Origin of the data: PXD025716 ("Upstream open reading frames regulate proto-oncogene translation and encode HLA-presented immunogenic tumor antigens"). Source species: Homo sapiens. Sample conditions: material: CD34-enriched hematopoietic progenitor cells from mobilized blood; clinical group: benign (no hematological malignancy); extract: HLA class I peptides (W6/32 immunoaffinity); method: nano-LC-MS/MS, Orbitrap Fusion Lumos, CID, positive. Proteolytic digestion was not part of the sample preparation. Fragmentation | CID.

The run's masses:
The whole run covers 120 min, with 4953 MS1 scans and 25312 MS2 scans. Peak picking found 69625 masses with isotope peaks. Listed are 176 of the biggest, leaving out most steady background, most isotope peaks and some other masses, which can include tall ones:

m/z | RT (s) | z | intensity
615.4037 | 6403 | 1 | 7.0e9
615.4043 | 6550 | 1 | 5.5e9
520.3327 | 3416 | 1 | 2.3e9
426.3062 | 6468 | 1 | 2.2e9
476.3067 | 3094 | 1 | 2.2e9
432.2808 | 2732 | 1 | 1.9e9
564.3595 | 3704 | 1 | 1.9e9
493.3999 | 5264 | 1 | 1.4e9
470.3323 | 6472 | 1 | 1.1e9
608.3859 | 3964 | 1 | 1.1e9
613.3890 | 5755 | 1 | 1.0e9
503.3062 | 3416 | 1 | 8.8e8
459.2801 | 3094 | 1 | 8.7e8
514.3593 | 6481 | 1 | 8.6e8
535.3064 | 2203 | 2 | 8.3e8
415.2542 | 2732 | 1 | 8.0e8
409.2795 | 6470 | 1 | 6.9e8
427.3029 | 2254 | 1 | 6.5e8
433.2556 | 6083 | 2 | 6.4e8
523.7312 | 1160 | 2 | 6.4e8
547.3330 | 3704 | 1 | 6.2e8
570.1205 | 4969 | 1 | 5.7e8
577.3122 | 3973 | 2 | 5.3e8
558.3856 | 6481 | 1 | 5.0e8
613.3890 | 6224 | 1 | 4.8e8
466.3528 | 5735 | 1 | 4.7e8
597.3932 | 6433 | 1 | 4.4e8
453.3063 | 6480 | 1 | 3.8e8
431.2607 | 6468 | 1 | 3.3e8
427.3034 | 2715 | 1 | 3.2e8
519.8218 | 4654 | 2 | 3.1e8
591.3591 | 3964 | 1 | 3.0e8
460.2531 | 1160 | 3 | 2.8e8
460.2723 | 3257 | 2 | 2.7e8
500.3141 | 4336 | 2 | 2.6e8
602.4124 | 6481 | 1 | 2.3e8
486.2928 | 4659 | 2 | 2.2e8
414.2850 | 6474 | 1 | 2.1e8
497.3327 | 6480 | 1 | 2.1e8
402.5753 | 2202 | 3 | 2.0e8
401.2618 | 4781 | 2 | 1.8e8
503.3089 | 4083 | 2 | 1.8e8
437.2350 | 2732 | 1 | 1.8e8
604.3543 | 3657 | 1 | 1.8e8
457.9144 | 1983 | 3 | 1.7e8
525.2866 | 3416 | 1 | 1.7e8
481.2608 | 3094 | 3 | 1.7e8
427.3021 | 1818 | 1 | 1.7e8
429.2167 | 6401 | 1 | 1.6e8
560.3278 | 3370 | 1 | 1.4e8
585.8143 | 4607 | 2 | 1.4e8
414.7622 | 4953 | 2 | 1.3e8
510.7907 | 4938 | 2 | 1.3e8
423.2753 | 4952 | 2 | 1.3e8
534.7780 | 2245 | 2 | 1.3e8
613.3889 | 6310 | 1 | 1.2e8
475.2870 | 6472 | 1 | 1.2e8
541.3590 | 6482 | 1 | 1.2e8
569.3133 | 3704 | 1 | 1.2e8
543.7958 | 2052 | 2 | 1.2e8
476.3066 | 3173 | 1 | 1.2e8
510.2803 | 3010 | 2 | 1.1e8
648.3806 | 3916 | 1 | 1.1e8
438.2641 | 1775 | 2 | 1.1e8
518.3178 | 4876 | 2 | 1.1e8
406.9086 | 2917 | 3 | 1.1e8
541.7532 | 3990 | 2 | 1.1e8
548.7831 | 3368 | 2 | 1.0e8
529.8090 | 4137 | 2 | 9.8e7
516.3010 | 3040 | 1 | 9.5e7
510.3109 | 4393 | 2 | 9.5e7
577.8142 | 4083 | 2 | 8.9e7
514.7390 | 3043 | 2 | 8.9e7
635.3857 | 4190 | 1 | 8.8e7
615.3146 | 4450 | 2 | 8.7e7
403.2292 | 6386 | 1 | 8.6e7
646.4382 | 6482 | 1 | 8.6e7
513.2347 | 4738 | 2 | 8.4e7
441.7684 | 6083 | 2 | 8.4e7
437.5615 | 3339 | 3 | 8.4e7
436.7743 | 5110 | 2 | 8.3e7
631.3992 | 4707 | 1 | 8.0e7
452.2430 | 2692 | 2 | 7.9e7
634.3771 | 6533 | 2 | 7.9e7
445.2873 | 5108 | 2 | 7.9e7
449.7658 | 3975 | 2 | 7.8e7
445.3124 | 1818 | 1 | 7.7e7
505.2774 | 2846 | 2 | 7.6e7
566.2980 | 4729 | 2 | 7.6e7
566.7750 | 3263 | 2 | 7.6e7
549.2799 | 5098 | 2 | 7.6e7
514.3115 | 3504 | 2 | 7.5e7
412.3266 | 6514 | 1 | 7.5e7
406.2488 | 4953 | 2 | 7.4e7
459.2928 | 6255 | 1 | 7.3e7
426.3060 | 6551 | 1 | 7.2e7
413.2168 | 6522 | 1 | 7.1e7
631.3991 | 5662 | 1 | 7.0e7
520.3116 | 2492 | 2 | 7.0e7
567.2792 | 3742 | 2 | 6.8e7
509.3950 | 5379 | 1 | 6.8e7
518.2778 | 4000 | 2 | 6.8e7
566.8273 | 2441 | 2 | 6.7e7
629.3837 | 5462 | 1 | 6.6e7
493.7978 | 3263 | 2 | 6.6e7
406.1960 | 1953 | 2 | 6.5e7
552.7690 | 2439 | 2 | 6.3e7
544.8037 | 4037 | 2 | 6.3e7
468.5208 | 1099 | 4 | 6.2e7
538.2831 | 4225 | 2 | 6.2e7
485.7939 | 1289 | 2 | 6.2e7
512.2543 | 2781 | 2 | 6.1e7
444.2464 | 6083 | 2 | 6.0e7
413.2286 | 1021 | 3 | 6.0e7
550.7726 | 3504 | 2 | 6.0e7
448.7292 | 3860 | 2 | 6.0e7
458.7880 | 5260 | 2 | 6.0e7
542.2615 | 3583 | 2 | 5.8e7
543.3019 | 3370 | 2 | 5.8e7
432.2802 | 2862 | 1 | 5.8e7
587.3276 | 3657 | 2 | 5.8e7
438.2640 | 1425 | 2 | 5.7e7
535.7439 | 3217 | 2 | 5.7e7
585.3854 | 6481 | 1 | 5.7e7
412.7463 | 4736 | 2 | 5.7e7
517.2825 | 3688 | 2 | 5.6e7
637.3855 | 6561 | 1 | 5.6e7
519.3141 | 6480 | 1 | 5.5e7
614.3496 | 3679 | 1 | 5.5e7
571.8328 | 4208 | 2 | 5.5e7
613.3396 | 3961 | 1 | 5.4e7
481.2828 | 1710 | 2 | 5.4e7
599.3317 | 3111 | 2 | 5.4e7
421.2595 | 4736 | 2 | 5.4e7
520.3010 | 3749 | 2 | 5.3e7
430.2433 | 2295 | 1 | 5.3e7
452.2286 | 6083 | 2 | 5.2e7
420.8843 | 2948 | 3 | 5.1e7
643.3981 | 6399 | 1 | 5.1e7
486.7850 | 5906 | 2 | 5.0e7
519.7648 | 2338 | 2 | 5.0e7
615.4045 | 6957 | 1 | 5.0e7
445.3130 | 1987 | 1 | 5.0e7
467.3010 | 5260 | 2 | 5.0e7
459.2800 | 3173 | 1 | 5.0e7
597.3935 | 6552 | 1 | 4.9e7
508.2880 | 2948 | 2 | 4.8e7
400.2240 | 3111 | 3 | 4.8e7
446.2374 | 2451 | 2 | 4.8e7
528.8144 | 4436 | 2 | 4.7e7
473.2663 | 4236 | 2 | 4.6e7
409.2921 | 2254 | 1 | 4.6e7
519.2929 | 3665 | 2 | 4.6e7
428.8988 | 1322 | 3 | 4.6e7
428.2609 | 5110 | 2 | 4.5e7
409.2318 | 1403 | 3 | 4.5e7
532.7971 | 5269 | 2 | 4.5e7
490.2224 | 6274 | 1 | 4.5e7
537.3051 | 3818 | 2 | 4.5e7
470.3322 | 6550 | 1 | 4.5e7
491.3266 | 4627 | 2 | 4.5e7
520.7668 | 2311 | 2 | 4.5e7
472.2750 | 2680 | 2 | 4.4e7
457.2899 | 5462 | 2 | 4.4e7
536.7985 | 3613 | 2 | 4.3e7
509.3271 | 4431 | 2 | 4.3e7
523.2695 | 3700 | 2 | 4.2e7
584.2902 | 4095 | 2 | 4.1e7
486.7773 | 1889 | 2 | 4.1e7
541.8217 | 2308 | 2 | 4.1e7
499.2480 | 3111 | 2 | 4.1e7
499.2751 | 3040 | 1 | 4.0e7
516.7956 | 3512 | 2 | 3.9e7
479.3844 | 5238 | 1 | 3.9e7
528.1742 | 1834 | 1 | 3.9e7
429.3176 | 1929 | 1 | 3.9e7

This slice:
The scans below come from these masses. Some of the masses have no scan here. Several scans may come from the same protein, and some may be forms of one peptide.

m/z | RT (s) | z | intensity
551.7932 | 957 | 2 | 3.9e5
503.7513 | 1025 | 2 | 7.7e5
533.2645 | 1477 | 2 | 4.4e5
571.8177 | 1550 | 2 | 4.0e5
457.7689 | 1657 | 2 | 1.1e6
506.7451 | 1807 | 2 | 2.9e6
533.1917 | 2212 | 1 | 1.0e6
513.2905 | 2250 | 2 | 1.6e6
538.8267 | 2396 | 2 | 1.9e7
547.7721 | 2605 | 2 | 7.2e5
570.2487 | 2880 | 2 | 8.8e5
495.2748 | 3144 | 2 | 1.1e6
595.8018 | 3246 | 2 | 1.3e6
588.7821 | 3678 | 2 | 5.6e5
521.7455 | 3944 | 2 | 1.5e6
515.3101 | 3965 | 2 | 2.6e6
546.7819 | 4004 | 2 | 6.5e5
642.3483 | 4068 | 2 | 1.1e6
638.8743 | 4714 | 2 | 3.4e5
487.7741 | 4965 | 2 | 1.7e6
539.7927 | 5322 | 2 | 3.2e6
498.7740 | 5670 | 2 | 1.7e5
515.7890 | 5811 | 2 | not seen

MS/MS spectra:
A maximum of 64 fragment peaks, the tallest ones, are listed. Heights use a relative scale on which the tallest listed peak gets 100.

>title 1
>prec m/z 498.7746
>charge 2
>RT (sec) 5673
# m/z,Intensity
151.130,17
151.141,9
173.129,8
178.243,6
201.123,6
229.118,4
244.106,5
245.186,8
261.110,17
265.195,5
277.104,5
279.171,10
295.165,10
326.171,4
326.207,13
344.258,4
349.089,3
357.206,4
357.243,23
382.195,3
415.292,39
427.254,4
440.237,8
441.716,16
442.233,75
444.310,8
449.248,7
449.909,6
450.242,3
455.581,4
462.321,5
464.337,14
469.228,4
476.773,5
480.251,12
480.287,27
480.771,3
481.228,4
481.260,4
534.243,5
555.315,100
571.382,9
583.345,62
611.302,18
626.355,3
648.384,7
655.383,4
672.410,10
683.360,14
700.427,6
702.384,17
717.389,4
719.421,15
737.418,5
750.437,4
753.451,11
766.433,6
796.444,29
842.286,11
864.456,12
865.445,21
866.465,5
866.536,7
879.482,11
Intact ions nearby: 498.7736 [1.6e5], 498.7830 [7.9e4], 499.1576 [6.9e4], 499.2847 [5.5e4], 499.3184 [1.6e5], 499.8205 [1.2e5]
Assignments: {"295.165": "y2", "626.355": "y5", "442.233": "b5", "555.315": "b6", "702.384": "b7", "865.445": "b8"}
Peptide call: ALDAALFYL [fairly high]
Likely also present: ALIEGVGILL (2+), giving y2 245.186, y4 415.292, b4 427.254, y6 571.382, b6 583.345, y7 700.427, b8 753.451, b9 866.536

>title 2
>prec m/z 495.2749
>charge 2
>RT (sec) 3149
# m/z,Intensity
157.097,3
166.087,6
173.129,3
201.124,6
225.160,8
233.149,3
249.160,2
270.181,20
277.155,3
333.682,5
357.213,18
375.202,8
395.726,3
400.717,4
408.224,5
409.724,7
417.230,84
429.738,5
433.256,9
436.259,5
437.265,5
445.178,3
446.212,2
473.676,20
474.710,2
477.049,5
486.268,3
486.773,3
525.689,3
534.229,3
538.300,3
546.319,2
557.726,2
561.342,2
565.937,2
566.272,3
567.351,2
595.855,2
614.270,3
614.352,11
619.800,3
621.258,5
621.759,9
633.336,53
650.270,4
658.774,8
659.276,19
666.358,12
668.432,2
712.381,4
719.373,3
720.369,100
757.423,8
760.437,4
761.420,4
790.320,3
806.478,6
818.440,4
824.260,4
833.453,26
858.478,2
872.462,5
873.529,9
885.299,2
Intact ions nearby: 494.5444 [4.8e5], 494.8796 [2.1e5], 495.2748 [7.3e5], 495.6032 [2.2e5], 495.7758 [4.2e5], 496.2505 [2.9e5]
Assignments: {"633.336": "y5", "720.369": "y6", "833.453": "y7", "417.230": "y7^2+", "157.097": "b2", "270.181": "b3", "357.213": "b4", "872.462": "b8", "408.224": "y7-H2O^2+", "436.259": "b5-H2O", "486.268": "precursor-H2O^2+", "173.129": "int IS-CO", "201.124": "int IS", "486.773": "precursor-H2O^2+ iso1"}
Peptide call: GVISPRFDV [high]

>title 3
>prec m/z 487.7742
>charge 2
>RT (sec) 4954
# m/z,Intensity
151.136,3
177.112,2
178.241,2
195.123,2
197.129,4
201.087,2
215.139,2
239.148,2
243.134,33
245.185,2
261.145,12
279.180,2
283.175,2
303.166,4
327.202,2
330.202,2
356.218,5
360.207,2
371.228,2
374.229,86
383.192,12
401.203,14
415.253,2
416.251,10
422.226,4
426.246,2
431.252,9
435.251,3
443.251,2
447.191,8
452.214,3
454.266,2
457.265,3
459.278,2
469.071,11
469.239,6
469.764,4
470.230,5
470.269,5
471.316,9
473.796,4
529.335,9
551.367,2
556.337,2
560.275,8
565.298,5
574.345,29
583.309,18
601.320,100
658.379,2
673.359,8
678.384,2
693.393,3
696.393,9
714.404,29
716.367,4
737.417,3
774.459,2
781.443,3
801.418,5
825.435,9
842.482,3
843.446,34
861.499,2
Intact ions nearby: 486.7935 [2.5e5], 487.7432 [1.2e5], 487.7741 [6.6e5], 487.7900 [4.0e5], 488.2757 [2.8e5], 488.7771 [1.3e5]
Assignments: {"261.145": "y2", "374.229": "y3", "574.345": "y5", "774.459": "y7", "201.087": "b2", "401.203": "b4", "601.320": "b6", "714.404": "b7", "843.446": "b8", "243.134": "y2-H2O", "356.218": "y3-H2O", "556.337": "y5-H2O", "383.192": "b4-H2O", "470.230": "b5-H2O", "583.309": "b6-H2O", "696.393": "b7-H2O", "825.435": "b8-H2O", "443.251": "int SLLE"}
Peptide call: AESISLLEL [high]

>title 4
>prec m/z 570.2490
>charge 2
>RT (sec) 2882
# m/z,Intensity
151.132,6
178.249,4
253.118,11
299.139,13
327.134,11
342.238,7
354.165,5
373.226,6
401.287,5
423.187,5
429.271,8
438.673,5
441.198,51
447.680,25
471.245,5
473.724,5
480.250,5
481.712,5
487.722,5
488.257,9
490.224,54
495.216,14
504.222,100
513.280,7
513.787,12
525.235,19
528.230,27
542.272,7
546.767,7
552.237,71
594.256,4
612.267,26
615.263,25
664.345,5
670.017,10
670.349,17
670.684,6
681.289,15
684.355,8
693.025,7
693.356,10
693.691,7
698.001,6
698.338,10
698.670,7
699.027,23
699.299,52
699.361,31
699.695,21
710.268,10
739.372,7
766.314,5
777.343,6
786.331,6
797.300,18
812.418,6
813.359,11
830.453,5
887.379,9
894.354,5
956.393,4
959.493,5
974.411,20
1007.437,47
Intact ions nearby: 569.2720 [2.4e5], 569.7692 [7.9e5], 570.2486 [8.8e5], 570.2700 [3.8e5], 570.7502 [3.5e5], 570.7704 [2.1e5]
Assignments: {"253.118": "y2", "354.165": "y3", "441.198": "y4", "528.230": "y5", "615.263": "y6", "813.359": "y8", "327.134": "b2", "525.235": "b4", "612.267": "b5", "699.299": "b6", "786.331": "b7", "887.379": "b8", "974.411": "b9", "423.187": "y4-H2O", "594.256": "b5-H2O", "681.289": "b6-H2O", "956.393": "b9-H2O", "299.139": "a2"}
Peptide call: YYPTSSSTSF [high]

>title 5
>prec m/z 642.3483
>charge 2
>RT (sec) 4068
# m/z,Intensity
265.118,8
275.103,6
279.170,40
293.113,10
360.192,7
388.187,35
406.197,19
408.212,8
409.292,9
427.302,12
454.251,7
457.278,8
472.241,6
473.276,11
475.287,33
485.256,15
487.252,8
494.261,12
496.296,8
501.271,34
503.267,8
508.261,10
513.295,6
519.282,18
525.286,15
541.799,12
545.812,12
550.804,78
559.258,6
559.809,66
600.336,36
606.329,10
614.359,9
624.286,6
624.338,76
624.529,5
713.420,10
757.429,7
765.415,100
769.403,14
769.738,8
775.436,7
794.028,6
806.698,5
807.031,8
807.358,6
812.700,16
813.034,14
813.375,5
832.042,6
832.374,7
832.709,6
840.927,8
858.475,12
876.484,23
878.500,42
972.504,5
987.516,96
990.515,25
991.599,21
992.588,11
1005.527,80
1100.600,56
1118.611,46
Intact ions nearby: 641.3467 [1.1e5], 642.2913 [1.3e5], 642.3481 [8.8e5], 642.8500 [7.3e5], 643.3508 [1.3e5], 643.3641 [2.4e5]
Assignments: {"279.170": "y2", "408.212": "y3", "765.415": "y6", "878.500": "y7", "496.296": "y8^2+", "293.113": "b2", "406.197": "b3", "519.282": "b4", "775.436": "b6", "876.484": "b7", "1005.527": "b8", "503.267": "b8^2+", "1118.611": "b9", "559.809": "b9^2+", "275.103": "b2-H2O", "388.187": "b3-H2O", "501.271": "b4-H2O", "757.429": "b6-H2O", "858.475": "b7-H2O", "987.516": "b8-H2O", "494.261": "b8-H2O^2+", "1100.600": "b9-H2O", "550.804": "b9-H2O^2+", "265.118": "a2", "472.241": "int QTEL", "487.252": "int KQTE"}
Peptide call: EYLLKQTELF [high]

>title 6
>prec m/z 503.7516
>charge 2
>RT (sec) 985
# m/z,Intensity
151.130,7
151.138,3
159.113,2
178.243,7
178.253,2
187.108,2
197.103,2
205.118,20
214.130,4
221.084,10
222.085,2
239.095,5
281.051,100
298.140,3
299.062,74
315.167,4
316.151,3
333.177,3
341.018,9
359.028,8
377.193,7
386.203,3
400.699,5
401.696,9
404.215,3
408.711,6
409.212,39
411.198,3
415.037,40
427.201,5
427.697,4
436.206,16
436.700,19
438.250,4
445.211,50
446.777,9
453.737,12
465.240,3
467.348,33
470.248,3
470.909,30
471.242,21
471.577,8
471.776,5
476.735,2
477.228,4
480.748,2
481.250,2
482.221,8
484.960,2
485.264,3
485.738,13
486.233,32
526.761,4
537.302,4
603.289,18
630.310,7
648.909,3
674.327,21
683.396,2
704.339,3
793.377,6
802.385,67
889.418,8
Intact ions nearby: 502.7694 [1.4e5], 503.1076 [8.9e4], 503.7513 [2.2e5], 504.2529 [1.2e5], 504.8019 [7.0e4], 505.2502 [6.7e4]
Assignments: {"205.118": "y2", "333.177": "y3", "404.215": "y4", "630.310": "y6", "793.377": "y7", "214.130": "b2", "377.193": "b3", "603.289": "b5", "674.327": "b6", "802.385": "b7", "401.696": "b7^2+", "889.418": "b8", "445.211": "b8^2+", "187.108": "y2-H2O", "315.167": "y3-H2O", "316.151": "y3-NH3", "386.203": "y4-H2O", "197.103": "b2-NH3", "436.206": "b8-H2O^2+", "436.700": "b8-NH3^2+", "298.140": "int PEA"}
Peptide call: GRYPEAQSV [high]

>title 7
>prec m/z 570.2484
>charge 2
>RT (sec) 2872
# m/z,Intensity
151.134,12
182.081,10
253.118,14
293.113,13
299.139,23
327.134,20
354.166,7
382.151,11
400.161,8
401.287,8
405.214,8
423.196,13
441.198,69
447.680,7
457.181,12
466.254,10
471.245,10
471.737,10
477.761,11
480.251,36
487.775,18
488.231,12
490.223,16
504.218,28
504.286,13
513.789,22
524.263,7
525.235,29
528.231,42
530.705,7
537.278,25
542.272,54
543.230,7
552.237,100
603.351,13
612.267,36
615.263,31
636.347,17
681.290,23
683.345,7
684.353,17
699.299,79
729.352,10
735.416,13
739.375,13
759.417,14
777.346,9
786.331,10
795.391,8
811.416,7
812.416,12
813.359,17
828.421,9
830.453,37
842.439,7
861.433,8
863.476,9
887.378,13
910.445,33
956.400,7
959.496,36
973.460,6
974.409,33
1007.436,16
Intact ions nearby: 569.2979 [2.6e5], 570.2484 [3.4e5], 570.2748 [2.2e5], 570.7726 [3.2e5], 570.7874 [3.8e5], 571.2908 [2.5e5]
Same precursor as scan 4 and at about the same time. The peaks in common include scan 4's b8, b9, y2, y3, y4, y5, y6 and y8.
Assignments: {"253.118": "y2", "354.166": "y3", "441.198": "y4", "528.231": "y5", "615.263": "y6", "813.359": "y8", "327.134": "b2", "525.235": "b4", "612.267": "b5", "699.299": "b6", "786.331": "b7", "887.378": "b8", "974.409": "b9", "681.290": "b6-H2O", "956.400": "b9-H2O", "299.139": "a2"}
Peptide call: YYPTSSSTSF [high]

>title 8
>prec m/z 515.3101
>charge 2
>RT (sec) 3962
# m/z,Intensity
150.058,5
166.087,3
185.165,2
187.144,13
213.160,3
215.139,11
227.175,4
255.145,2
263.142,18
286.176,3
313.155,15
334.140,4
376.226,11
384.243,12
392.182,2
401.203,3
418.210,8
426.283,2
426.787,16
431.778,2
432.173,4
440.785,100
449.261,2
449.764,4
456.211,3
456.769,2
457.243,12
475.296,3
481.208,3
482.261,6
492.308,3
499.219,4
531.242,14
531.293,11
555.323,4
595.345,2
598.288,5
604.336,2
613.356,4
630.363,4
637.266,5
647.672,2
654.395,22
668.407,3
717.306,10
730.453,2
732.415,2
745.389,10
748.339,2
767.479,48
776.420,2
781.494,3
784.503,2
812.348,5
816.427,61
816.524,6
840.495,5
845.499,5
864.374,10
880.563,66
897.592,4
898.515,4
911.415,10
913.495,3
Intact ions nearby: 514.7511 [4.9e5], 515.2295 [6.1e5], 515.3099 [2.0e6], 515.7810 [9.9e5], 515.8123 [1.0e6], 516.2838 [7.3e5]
Assignments: {"150.058": "y1", "263.142": "y2", "376.226": "y3", "475.296": "y4", "604.336": "y5", "426.283": "b4", "555.323": "b5", "654.395": "b6", "767.479": "b7", "384.243": "b7^2+", "880.563": "b8", "440.785": "b8^2+", "431.778": "b8-H2O^2+", "185.165": "int IV-CO", "213.160": "int IV", "227.175": "int LL"}
Peptide call: GRIVEVLLM [high]
Likely also present: TLADVLYHV (2+), giving b2 215.139, y2 255.145, b3 286.176, b4 401.203, y3 418.210, y4 531.293, b6 613.356, y5 630.363, y6 745.389, b7 776.420, y7 816.427

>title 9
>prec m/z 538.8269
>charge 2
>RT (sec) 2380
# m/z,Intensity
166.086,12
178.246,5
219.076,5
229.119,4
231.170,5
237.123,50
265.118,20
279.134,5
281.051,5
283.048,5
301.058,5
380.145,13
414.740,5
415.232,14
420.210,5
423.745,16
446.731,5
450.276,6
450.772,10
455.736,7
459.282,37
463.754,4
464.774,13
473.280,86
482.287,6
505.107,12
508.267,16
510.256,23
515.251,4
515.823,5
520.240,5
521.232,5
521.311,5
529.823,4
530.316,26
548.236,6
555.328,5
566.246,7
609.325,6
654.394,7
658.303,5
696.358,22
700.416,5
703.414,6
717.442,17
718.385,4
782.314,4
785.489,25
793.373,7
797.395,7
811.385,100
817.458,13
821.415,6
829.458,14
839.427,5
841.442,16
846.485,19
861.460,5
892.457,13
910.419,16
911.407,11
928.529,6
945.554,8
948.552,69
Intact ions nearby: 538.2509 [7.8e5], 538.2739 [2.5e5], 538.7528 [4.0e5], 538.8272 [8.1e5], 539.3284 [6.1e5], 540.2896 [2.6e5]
Assignments: {"231.170": "y2", "459.282": "y4", "785.489": "y7", "948.552": "y8", "717.442": "b6", "846.485": "b7", "423.745": "b7^2+", "945.554": "b8", "473.280": "b8^2+", "700.416": "b6-NH3", "829.458": "b7-NH3", "414.740": "b7-H2O^2+", "415.232": "b7-NH3^2+", "928.529": "b8-NH3", "529.823": "precursor-H2O^2+", "530.316": "precursor-NH3^2+", "229.119": "int VE"}
Peptide call: KYGRIVEVL [high]
Likely also present: TYDSVTDKF (2+), giving y1 166.086, b2 265.118, b3 380.145, y4 510.256, b5 566.246, y5 609.325, y6 696.358, y7 811.385, b8 910.419

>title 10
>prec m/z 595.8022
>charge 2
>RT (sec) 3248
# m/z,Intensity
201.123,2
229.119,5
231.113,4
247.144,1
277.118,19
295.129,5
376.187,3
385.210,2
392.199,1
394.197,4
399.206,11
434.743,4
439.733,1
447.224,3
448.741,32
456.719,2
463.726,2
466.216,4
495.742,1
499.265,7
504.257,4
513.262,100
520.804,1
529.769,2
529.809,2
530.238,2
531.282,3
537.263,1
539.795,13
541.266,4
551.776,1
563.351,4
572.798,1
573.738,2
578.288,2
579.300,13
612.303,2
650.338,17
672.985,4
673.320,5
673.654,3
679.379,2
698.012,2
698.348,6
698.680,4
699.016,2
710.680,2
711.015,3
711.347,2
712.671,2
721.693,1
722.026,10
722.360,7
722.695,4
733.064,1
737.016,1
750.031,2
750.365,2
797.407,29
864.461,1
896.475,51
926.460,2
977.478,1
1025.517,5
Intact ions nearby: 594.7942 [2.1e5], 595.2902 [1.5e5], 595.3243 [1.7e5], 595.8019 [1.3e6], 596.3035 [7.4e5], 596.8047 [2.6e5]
Assignments: {"295.129": "y2", "394.197": "y3", "541.266": "y4", "612.303": "y5", "977.478": "y8", "466.216": "b4", "579.300": "b5", "650.338": "b6", "797.407": "b7", "399.206": "b7^2+", "896.475": "b8", "448.741": "b8^2+", "1025.517": "b9", "513.262": "b9^2+", "277.118": "y2-H2O", "376.187": "y3-H2O", "439.733": "b8-H2O^2+", "504.257": "b9-H2O^2+", "201.123": "int DI-CO", "229.119": "int DI", "247.144": "int FV", "447.224": "int DIAF"}
Peptide call: GRHDIAFVEF [high]

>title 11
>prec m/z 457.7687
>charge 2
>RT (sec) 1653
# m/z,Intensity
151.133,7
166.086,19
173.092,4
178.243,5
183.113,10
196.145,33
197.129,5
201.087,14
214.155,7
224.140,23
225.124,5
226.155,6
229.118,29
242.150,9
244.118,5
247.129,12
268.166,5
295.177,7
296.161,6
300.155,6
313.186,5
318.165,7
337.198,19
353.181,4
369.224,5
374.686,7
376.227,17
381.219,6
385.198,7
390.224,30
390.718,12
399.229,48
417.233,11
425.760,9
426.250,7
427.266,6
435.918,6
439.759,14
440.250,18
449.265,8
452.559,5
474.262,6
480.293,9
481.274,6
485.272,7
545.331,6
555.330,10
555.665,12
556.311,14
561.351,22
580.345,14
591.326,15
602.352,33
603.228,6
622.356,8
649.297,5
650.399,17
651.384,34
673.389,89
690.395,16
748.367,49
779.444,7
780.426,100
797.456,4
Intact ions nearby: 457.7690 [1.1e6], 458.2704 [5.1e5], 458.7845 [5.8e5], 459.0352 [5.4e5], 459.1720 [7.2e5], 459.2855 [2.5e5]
Assignments: {"247.129": "y2", "318.165": "y3", "417.233": "y4", "545.331": "y5", "602.352": "y6", "673.389": "y7", "337.198": "y7^2+", "242.150": "b2", "313.186": "b3", "797.456": "b8", "399.229": "b8^2+", "229.118": "y2-H2O", "300.155": "y3-H2O", "224.140": "b2-H2O", "225.124": "b2-NH3", "295.177": "b3-H2O", "296.161": "b3-NH3", "353.181": "b4-NH3", "480.293": "b5-H2O", "481.274": "b5-NH3", "580.345": "b6-NH3", "650.399": "b7-H2O", "651.384": "b7-NH3", "779.444": "b8-H2O", "780.426": "b8-NH3", "390.224": "b8-H2O^2+", "390.718": "b8-NH3^2+", "214.155": "a2", "173.092": "int AE-CO", "201.087": "int AE"}
Peptide call: QLAGKVAEV [high]

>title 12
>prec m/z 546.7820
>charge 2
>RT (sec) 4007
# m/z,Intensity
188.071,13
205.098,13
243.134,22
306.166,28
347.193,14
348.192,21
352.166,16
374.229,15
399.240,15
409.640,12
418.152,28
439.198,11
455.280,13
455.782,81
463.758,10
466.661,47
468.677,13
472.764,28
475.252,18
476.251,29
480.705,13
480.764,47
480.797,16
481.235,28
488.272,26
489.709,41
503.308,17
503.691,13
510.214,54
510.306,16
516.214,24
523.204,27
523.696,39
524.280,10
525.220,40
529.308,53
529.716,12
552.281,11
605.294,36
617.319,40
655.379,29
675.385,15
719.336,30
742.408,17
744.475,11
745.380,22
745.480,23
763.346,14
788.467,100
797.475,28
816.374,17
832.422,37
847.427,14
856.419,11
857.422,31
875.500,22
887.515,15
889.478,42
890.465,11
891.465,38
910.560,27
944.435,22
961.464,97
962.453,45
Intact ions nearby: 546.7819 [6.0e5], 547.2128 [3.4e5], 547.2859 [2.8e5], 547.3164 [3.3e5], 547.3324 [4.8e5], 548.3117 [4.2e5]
Assignments: {"374.229": "y3", "488.272": "y4", "617.319": "y5", "745.380": "y6", "348.192": "b3", "476.251": "b4", "605.294": "b5", "719.336": "b6", "832.422": "b7", "961.464": "b8", "243.134": "y2-H2O", "944.435": "b8-NH3"}
Peptide call: AYIQENLEL [high]

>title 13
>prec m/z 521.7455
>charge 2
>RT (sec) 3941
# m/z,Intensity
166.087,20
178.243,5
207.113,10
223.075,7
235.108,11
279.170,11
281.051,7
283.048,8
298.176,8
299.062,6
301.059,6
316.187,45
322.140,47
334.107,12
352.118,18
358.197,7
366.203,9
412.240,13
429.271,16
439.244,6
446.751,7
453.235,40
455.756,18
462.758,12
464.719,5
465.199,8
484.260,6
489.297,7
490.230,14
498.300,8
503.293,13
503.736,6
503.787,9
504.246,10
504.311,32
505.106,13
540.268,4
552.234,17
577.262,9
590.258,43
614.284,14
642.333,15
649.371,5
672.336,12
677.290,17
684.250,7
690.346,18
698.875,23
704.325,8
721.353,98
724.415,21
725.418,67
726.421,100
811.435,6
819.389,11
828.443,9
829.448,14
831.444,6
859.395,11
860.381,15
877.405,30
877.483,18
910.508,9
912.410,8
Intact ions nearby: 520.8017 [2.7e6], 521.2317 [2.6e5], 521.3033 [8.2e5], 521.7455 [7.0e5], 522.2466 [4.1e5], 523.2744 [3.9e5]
Assignments: {"166.087": "y1", "279.170": "y2", "366.203": "y3", "453.235": "y4", "721.353": "y7", "235.108": "b2", "322.140": "b3", "590.258": "b6", "677.290": "b7", "877.405": "b9", "704.325": "y7-NH3", "859.395": "b9-H2O", "860.381": "b9-NH3", "207.113": "a2"}
Peptide call: SFSPGNSSLF [high]
Likely also present: NFDLSIEGM(ox) (2+), giving y2 223.075, y3 352.118, y4 465.199, b4 490.230, y5 552.234, b5 577.262, b6 690.346, b7 819.389

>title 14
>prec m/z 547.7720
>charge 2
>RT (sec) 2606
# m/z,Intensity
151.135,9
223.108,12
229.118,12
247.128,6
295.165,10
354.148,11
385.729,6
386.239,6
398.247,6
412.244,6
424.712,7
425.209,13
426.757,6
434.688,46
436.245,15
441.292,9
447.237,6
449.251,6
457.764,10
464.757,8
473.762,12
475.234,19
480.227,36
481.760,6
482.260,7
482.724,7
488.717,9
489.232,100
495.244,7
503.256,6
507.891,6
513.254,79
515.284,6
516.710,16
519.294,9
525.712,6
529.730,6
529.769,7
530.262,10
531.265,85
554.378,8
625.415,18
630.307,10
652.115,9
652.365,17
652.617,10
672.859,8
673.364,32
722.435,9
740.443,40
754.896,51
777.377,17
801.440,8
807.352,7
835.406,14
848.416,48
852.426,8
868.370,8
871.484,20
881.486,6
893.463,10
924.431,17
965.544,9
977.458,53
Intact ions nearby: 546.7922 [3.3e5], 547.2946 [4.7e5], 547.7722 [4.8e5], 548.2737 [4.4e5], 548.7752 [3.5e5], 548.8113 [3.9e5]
Assignments: {"247.128": "y2", "924.431": "y8", "386.239": "b4", "515.284": "b5", "630.307": "b6", "777.377": "b7", "848.416": "b8", "424.712": "b8^2+", "977.458": "b9", "489.232": "b9^2+", "229.118": "y2-H2O", "480.227": "b9-H2O^2+"}
Peptide call: GLSKEDFAEV [high]

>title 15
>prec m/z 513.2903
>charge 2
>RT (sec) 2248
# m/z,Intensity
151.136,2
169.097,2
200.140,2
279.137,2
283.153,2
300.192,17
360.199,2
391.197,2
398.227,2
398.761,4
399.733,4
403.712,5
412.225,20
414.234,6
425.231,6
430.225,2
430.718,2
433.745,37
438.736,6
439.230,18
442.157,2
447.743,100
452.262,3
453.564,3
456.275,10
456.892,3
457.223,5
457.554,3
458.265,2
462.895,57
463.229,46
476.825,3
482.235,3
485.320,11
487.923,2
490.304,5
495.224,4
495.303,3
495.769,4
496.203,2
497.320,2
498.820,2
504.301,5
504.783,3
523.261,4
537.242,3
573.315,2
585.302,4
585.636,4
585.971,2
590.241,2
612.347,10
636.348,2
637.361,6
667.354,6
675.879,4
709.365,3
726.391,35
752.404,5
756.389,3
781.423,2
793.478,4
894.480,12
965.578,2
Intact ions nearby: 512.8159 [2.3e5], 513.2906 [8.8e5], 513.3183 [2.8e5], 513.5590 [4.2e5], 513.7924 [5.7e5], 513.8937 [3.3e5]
Assignments: {"300.192": "y3", "414.234": "y4", "756.389": "y7", "497.320": "b4", "612.347": "b5", "726.391": "b6", "412.225": "b7^2+", "894.480": "b8", "447.743": "b8^2+", "709.365": "b6-NH3", "403.712": "b7-NH3^2+", "438.736": "b8-H2O^2+", "439.230": "b8-NH3^2+", "169.097": "int PA"}
Peptide call: LRNIDNPAL [high]

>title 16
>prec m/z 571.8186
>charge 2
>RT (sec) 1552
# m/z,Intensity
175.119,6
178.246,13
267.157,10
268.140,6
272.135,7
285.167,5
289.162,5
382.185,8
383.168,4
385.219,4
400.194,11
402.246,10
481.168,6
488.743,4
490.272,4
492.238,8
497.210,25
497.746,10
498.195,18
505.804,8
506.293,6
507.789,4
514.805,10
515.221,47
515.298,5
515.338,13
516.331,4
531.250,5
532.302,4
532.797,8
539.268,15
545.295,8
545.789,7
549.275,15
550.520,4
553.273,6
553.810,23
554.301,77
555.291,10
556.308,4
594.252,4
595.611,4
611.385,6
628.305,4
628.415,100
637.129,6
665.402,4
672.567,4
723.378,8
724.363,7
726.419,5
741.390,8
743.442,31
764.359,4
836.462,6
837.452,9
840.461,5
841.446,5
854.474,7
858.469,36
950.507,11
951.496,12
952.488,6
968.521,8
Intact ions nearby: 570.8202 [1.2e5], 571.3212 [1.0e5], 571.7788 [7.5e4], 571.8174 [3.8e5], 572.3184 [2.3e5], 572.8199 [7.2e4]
Assignments: {"175.119": "y1", "289.162": "y2", "402.246": "y3", "628.415": "y5", "743.442": "y6", "858.469": "y7", "507.789": "y8^2+", "285.167": "b2", "400.194": "b3", "515.221": "b4", "628.305": "b5", "741.390": "b6", "854.474": "b7", "968.521": "b8", "272.135": "y2-NH3", "385.219": "y3-NH3", "611.385": "y5-NH3", "726.419": "y6-NH3", "840.461": "y7-H2O", "841.446": "y7-NH3", "267.157": "b2-H2O", "268.140": "b2-NH3", "382.185": "b3-H2O", "383.168": "b3-NH3", "497.210": "b4-H2O", "498.195": "b4-NH3", "723.378": "b6-H2O", "724.363": "b6-NH3", "836.462": "b7-H2O", "837.452": "b7-NH3", "950.507": "b8-H2O", "951.496": "b8-NH3"}
Peptide call: QRDDILINR [high]

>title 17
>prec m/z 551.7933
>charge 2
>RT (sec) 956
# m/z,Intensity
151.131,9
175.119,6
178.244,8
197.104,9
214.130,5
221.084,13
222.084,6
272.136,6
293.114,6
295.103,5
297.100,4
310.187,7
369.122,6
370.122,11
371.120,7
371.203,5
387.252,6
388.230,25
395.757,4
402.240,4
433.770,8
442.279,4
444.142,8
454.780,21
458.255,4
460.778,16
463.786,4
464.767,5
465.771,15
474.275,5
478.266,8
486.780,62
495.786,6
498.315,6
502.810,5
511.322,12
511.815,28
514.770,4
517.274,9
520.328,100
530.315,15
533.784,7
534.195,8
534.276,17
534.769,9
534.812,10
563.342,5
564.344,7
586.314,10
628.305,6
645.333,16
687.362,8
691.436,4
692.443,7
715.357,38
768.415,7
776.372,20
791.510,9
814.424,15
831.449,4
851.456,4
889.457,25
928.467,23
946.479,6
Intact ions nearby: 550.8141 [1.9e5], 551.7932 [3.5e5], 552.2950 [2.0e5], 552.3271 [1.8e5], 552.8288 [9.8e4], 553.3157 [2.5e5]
Assignments: {"175.119": "y1", "388.230": "y3", "517.274": "y4", "645.333": "y5", "776.372": "y6", "889.457": "y7", "214.130": "b2", "458.255": "b4", "586.314": "b5", "715.357": "b6", "814.424": "b7", "928.467": "b8", "272.136": "y2-NH3", "371.203": "y3-NH3", "628.305": "y5-NH3", "514.770": "y8-NH3^2+", "197.104": "b2-NH3", "310.187": "b3-NH3", "687.362": "a6"}
Peptide call: GRLMQEVNR [high]

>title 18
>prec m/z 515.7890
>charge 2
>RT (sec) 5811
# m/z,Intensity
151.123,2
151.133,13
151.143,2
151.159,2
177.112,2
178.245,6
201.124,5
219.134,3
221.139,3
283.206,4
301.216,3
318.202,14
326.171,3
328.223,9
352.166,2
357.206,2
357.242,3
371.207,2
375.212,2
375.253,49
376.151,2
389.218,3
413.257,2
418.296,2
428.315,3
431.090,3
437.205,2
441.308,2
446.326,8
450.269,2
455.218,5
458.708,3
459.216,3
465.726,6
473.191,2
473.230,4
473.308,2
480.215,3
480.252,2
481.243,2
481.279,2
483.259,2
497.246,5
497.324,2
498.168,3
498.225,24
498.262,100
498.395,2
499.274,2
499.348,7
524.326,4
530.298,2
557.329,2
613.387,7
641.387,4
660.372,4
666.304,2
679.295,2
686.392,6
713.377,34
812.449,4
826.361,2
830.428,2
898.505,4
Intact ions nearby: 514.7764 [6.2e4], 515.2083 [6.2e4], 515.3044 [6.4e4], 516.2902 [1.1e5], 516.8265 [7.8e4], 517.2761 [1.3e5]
Assignments: {"219.134": "y2", "318.202": "y3", "660.372": "y6", "371.207": "b3", "713.377": "b6", "812.449": "b7", "201.124": "y2-H2O"}
Peptide call: ALWWGVVTV [fairly high]

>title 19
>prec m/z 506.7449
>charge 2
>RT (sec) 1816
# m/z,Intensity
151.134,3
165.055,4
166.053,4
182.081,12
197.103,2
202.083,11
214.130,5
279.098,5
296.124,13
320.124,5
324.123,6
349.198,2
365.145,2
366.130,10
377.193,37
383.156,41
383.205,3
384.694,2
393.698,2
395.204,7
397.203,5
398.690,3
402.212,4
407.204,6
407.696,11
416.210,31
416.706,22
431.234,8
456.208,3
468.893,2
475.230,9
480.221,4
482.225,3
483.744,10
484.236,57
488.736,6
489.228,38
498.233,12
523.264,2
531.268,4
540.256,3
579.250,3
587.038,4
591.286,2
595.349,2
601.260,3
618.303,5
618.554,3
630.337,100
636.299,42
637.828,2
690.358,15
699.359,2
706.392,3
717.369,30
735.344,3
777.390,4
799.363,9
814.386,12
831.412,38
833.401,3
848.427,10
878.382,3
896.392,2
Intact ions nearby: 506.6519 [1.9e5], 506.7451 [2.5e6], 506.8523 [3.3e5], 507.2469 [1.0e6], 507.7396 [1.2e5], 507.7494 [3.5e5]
Assignments: {"182.081": "y1", "296.124": "y2", "383.156": "y3", "482.225": "y4", "636.299": "y6", "799.363": "y7", "214.130": "b2", "377.193": "b3", "531.268": "b5", "630.337": "b6", "717.369": "b7", "831.412": "b8", "416.210": "b8^2+", "279.098": "y2-NH3", "365.145": "y3-H2O", "366.130": "y3-NH3", "197.103": "b2-NH3", "699.359": "b7-H2O", "814.386": "b8-NH3", "407.204": "b8-H2O^2+", "407.696": "b8-NH3^2+", "349.198": "a3", "498.233": "precursor-NH3^2+", "202.083": "int SN"}
Peptide call: GRYPGVSNY [high]

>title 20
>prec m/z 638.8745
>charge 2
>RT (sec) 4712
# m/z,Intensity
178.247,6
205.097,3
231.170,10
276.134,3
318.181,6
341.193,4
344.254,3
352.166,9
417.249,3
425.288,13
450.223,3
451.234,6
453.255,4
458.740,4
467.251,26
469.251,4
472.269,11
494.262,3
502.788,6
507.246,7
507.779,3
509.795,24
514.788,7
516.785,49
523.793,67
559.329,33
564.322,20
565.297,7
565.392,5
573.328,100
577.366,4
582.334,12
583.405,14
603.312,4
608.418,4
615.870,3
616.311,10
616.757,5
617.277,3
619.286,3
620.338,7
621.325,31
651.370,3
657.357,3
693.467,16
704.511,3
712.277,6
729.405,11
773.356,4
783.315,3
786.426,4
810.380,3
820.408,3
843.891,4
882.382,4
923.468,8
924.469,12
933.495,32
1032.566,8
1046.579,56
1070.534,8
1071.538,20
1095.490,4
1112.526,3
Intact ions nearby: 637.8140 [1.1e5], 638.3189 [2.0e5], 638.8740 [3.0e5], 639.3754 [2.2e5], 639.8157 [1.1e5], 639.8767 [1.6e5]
Assignments: {"231.170": "y2", "344.254": "y3", "582.334": "b5", "729.405": "b6", "786.426": "b7", "933.495": "b8", "467.251": "b8^2+", "1046.579": "b9", "523.793": "b9^2+", "573.328": "b10^2+", "564.322": "b5-H2O", "458.740": "b8-NH3^2+", "514.788": "b9-H2O^2+", "205.097": "int FG", "276.134": "int QF", "318.181": "int GFI", "341.193": "int PSR", "352.166": "int FGF", "417.249": "int GFIV", "469.251": "int PSRQ"}
Peptide call: LPSRQFGFIVL [high]

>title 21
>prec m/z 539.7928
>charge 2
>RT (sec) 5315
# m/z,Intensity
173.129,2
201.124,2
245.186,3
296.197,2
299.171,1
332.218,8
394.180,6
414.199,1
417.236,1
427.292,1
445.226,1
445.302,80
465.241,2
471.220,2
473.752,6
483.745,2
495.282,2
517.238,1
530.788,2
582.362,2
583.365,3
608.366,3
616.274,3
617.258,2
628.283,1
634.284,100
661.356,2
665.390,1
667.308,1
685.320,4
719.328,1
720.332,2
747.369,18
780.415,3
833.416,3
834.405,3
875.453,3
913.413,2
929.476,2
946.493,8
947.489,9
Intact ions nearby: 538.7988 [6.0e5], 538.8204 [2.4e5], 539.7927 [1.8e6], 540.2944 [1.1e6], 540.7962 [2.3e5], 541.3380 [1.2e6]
Assignments: {"245.186": "y2", "332.218": "y3", "445.302": "y4", "608.366": "y5", "665.390": "y6", "780.415": "y7", "299.171": "b3", "414.199": "b4", "471.220": "b5", "634.284": "b6", "747.369": "b7", "834.405": "b8", "947.489": "b9", "427.292": "y4-H2O", "616.274": "b6-H2O", "617.258": "b6-NH3", "929.476": "b9-H2O", "530.788": "precursor-H2O^2+", "173.129": "int LS-CO", "201.124": "int LS"}
Peptide call: GIQDGYLSLL [high]
Likely also present: FLLDTADVAL (2+), giving y4 417.236, b6 661.356, b8 875.453, b9 946.493

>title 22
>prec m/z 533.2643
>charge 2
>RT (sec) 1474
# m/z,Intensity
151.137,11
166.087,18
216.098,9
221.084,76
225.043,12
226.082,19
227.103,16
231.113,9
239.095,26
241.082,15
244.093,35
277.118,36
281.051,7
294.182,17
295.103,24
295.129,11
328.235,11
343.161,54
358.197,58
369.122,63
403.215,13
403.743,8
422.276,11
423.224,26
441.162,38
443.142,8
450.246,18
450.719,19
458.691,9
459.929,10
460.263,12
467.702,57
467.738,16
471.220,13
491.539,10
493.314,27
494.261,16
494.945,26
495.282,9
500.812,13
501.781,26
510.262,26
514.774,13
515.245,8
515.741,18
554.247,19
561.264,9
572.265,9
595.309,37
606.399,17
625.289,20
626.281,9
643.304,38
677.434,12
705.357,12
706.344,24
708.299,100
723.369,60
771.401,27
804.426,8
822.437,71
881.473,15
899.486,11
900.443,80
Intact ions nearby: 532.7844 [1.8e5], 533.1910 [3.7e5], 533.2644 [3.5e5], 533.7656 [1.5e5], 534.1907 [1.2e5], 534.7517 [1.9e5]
Assignments: {"166.087": "y1", "295.129": "y2", "423.224": "y3", "494.261": "y4", "595.309": "y5", "723.369": "y6", "822.437": "y7", "244.093": "b2", "343.161": "b3", "471.220": "b4", "572.265": "b5", "643.304": "b6", "771.401": "b7", "900.443": "b8", "277.118": "y2-H2O", "705.357": "y6-H2O", "706.344": "y6-NH3", "804.426": "y7-H2O", "226.082": "b2-H2O", "625.289": "b6-H2O", "626.281": "b6-NH3", "216.098": "a2"}
Peptide call: NEVQTAKEF [high]

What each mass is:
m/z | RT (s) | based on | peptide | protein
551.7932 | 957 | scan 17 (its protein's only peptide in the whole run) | GRLMQEVNR | CCDC85B (rests on one peptide)
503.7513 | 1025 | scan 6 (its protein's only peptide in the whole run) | GRYPEAQSV | DNAJC7 (rests on one peptide)
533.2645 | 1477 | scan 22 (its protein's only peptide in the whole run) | NEVQTAKEF | CAPZA2 (rests on one peptide)
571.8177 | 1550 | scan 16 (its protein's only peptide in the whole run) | QRDDILINR | UTP15 (rests on one peptide)
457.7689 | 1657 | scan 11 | QLAGKVAEV | ARG1
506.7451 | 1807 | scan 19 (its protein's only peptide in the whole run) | GRYPGVSNY | NAE1 (rests on one peptide)
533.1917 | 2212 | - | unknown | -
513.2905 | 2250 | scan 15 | LRNIDNPAL | WDR1
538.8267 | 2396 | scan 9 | KYGRIVEVL | RBMX (or a close relative)
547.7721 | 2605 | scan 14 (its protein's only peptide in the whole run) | GLSKEDFAEV | MMTAG2 (rests on one peptide)
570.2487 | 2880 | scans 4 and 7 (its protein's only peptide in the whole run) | YYPTSSSTSF | EMD (rests on one peptide)
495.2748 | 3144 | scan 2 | GVISPRFDV | RPS15A
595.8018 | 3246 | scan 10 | GRHDIAFVEF | SNRPA (or a close relative)
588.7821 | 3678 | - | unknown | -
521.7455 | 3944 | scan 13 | SFSPGNSSLF | NUP50
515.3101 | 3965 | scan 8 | GRIVEVLLM | RBMX (or a close relative)
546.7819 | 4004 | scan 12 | AYIQENLEL | MTHFD1
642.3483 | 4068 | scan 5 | EYLLKQTELF | SMARCA5
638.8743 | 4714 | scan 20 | LPSRQFGFIVL | RPS15A
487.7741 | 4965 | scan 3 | AESISLLEL | RAD21
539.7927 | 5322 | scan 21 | GIQDGYLSLL | EIF5A (or a close relative)
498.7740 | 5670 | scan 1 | ALDAALFYL | DMXL2
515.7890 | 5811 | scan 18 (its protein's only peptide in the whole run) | ALWWGVVTV | KCNQ1 (rests on one peptide)

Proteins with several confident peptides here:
- Scans 2 and 20: 2 peptides of Small ribosomal subunit protein uS8 (RPS15A, P62244). These scans cover residues 73-81 and 94-104 of its 130 residues.
- Scans 8 and 9: 2 peptides of RNA-binding motif protein, X chromosome (RBMX, P38159). These scans cover residues 30-40 of its 391 residues. Each could also come from a close relative.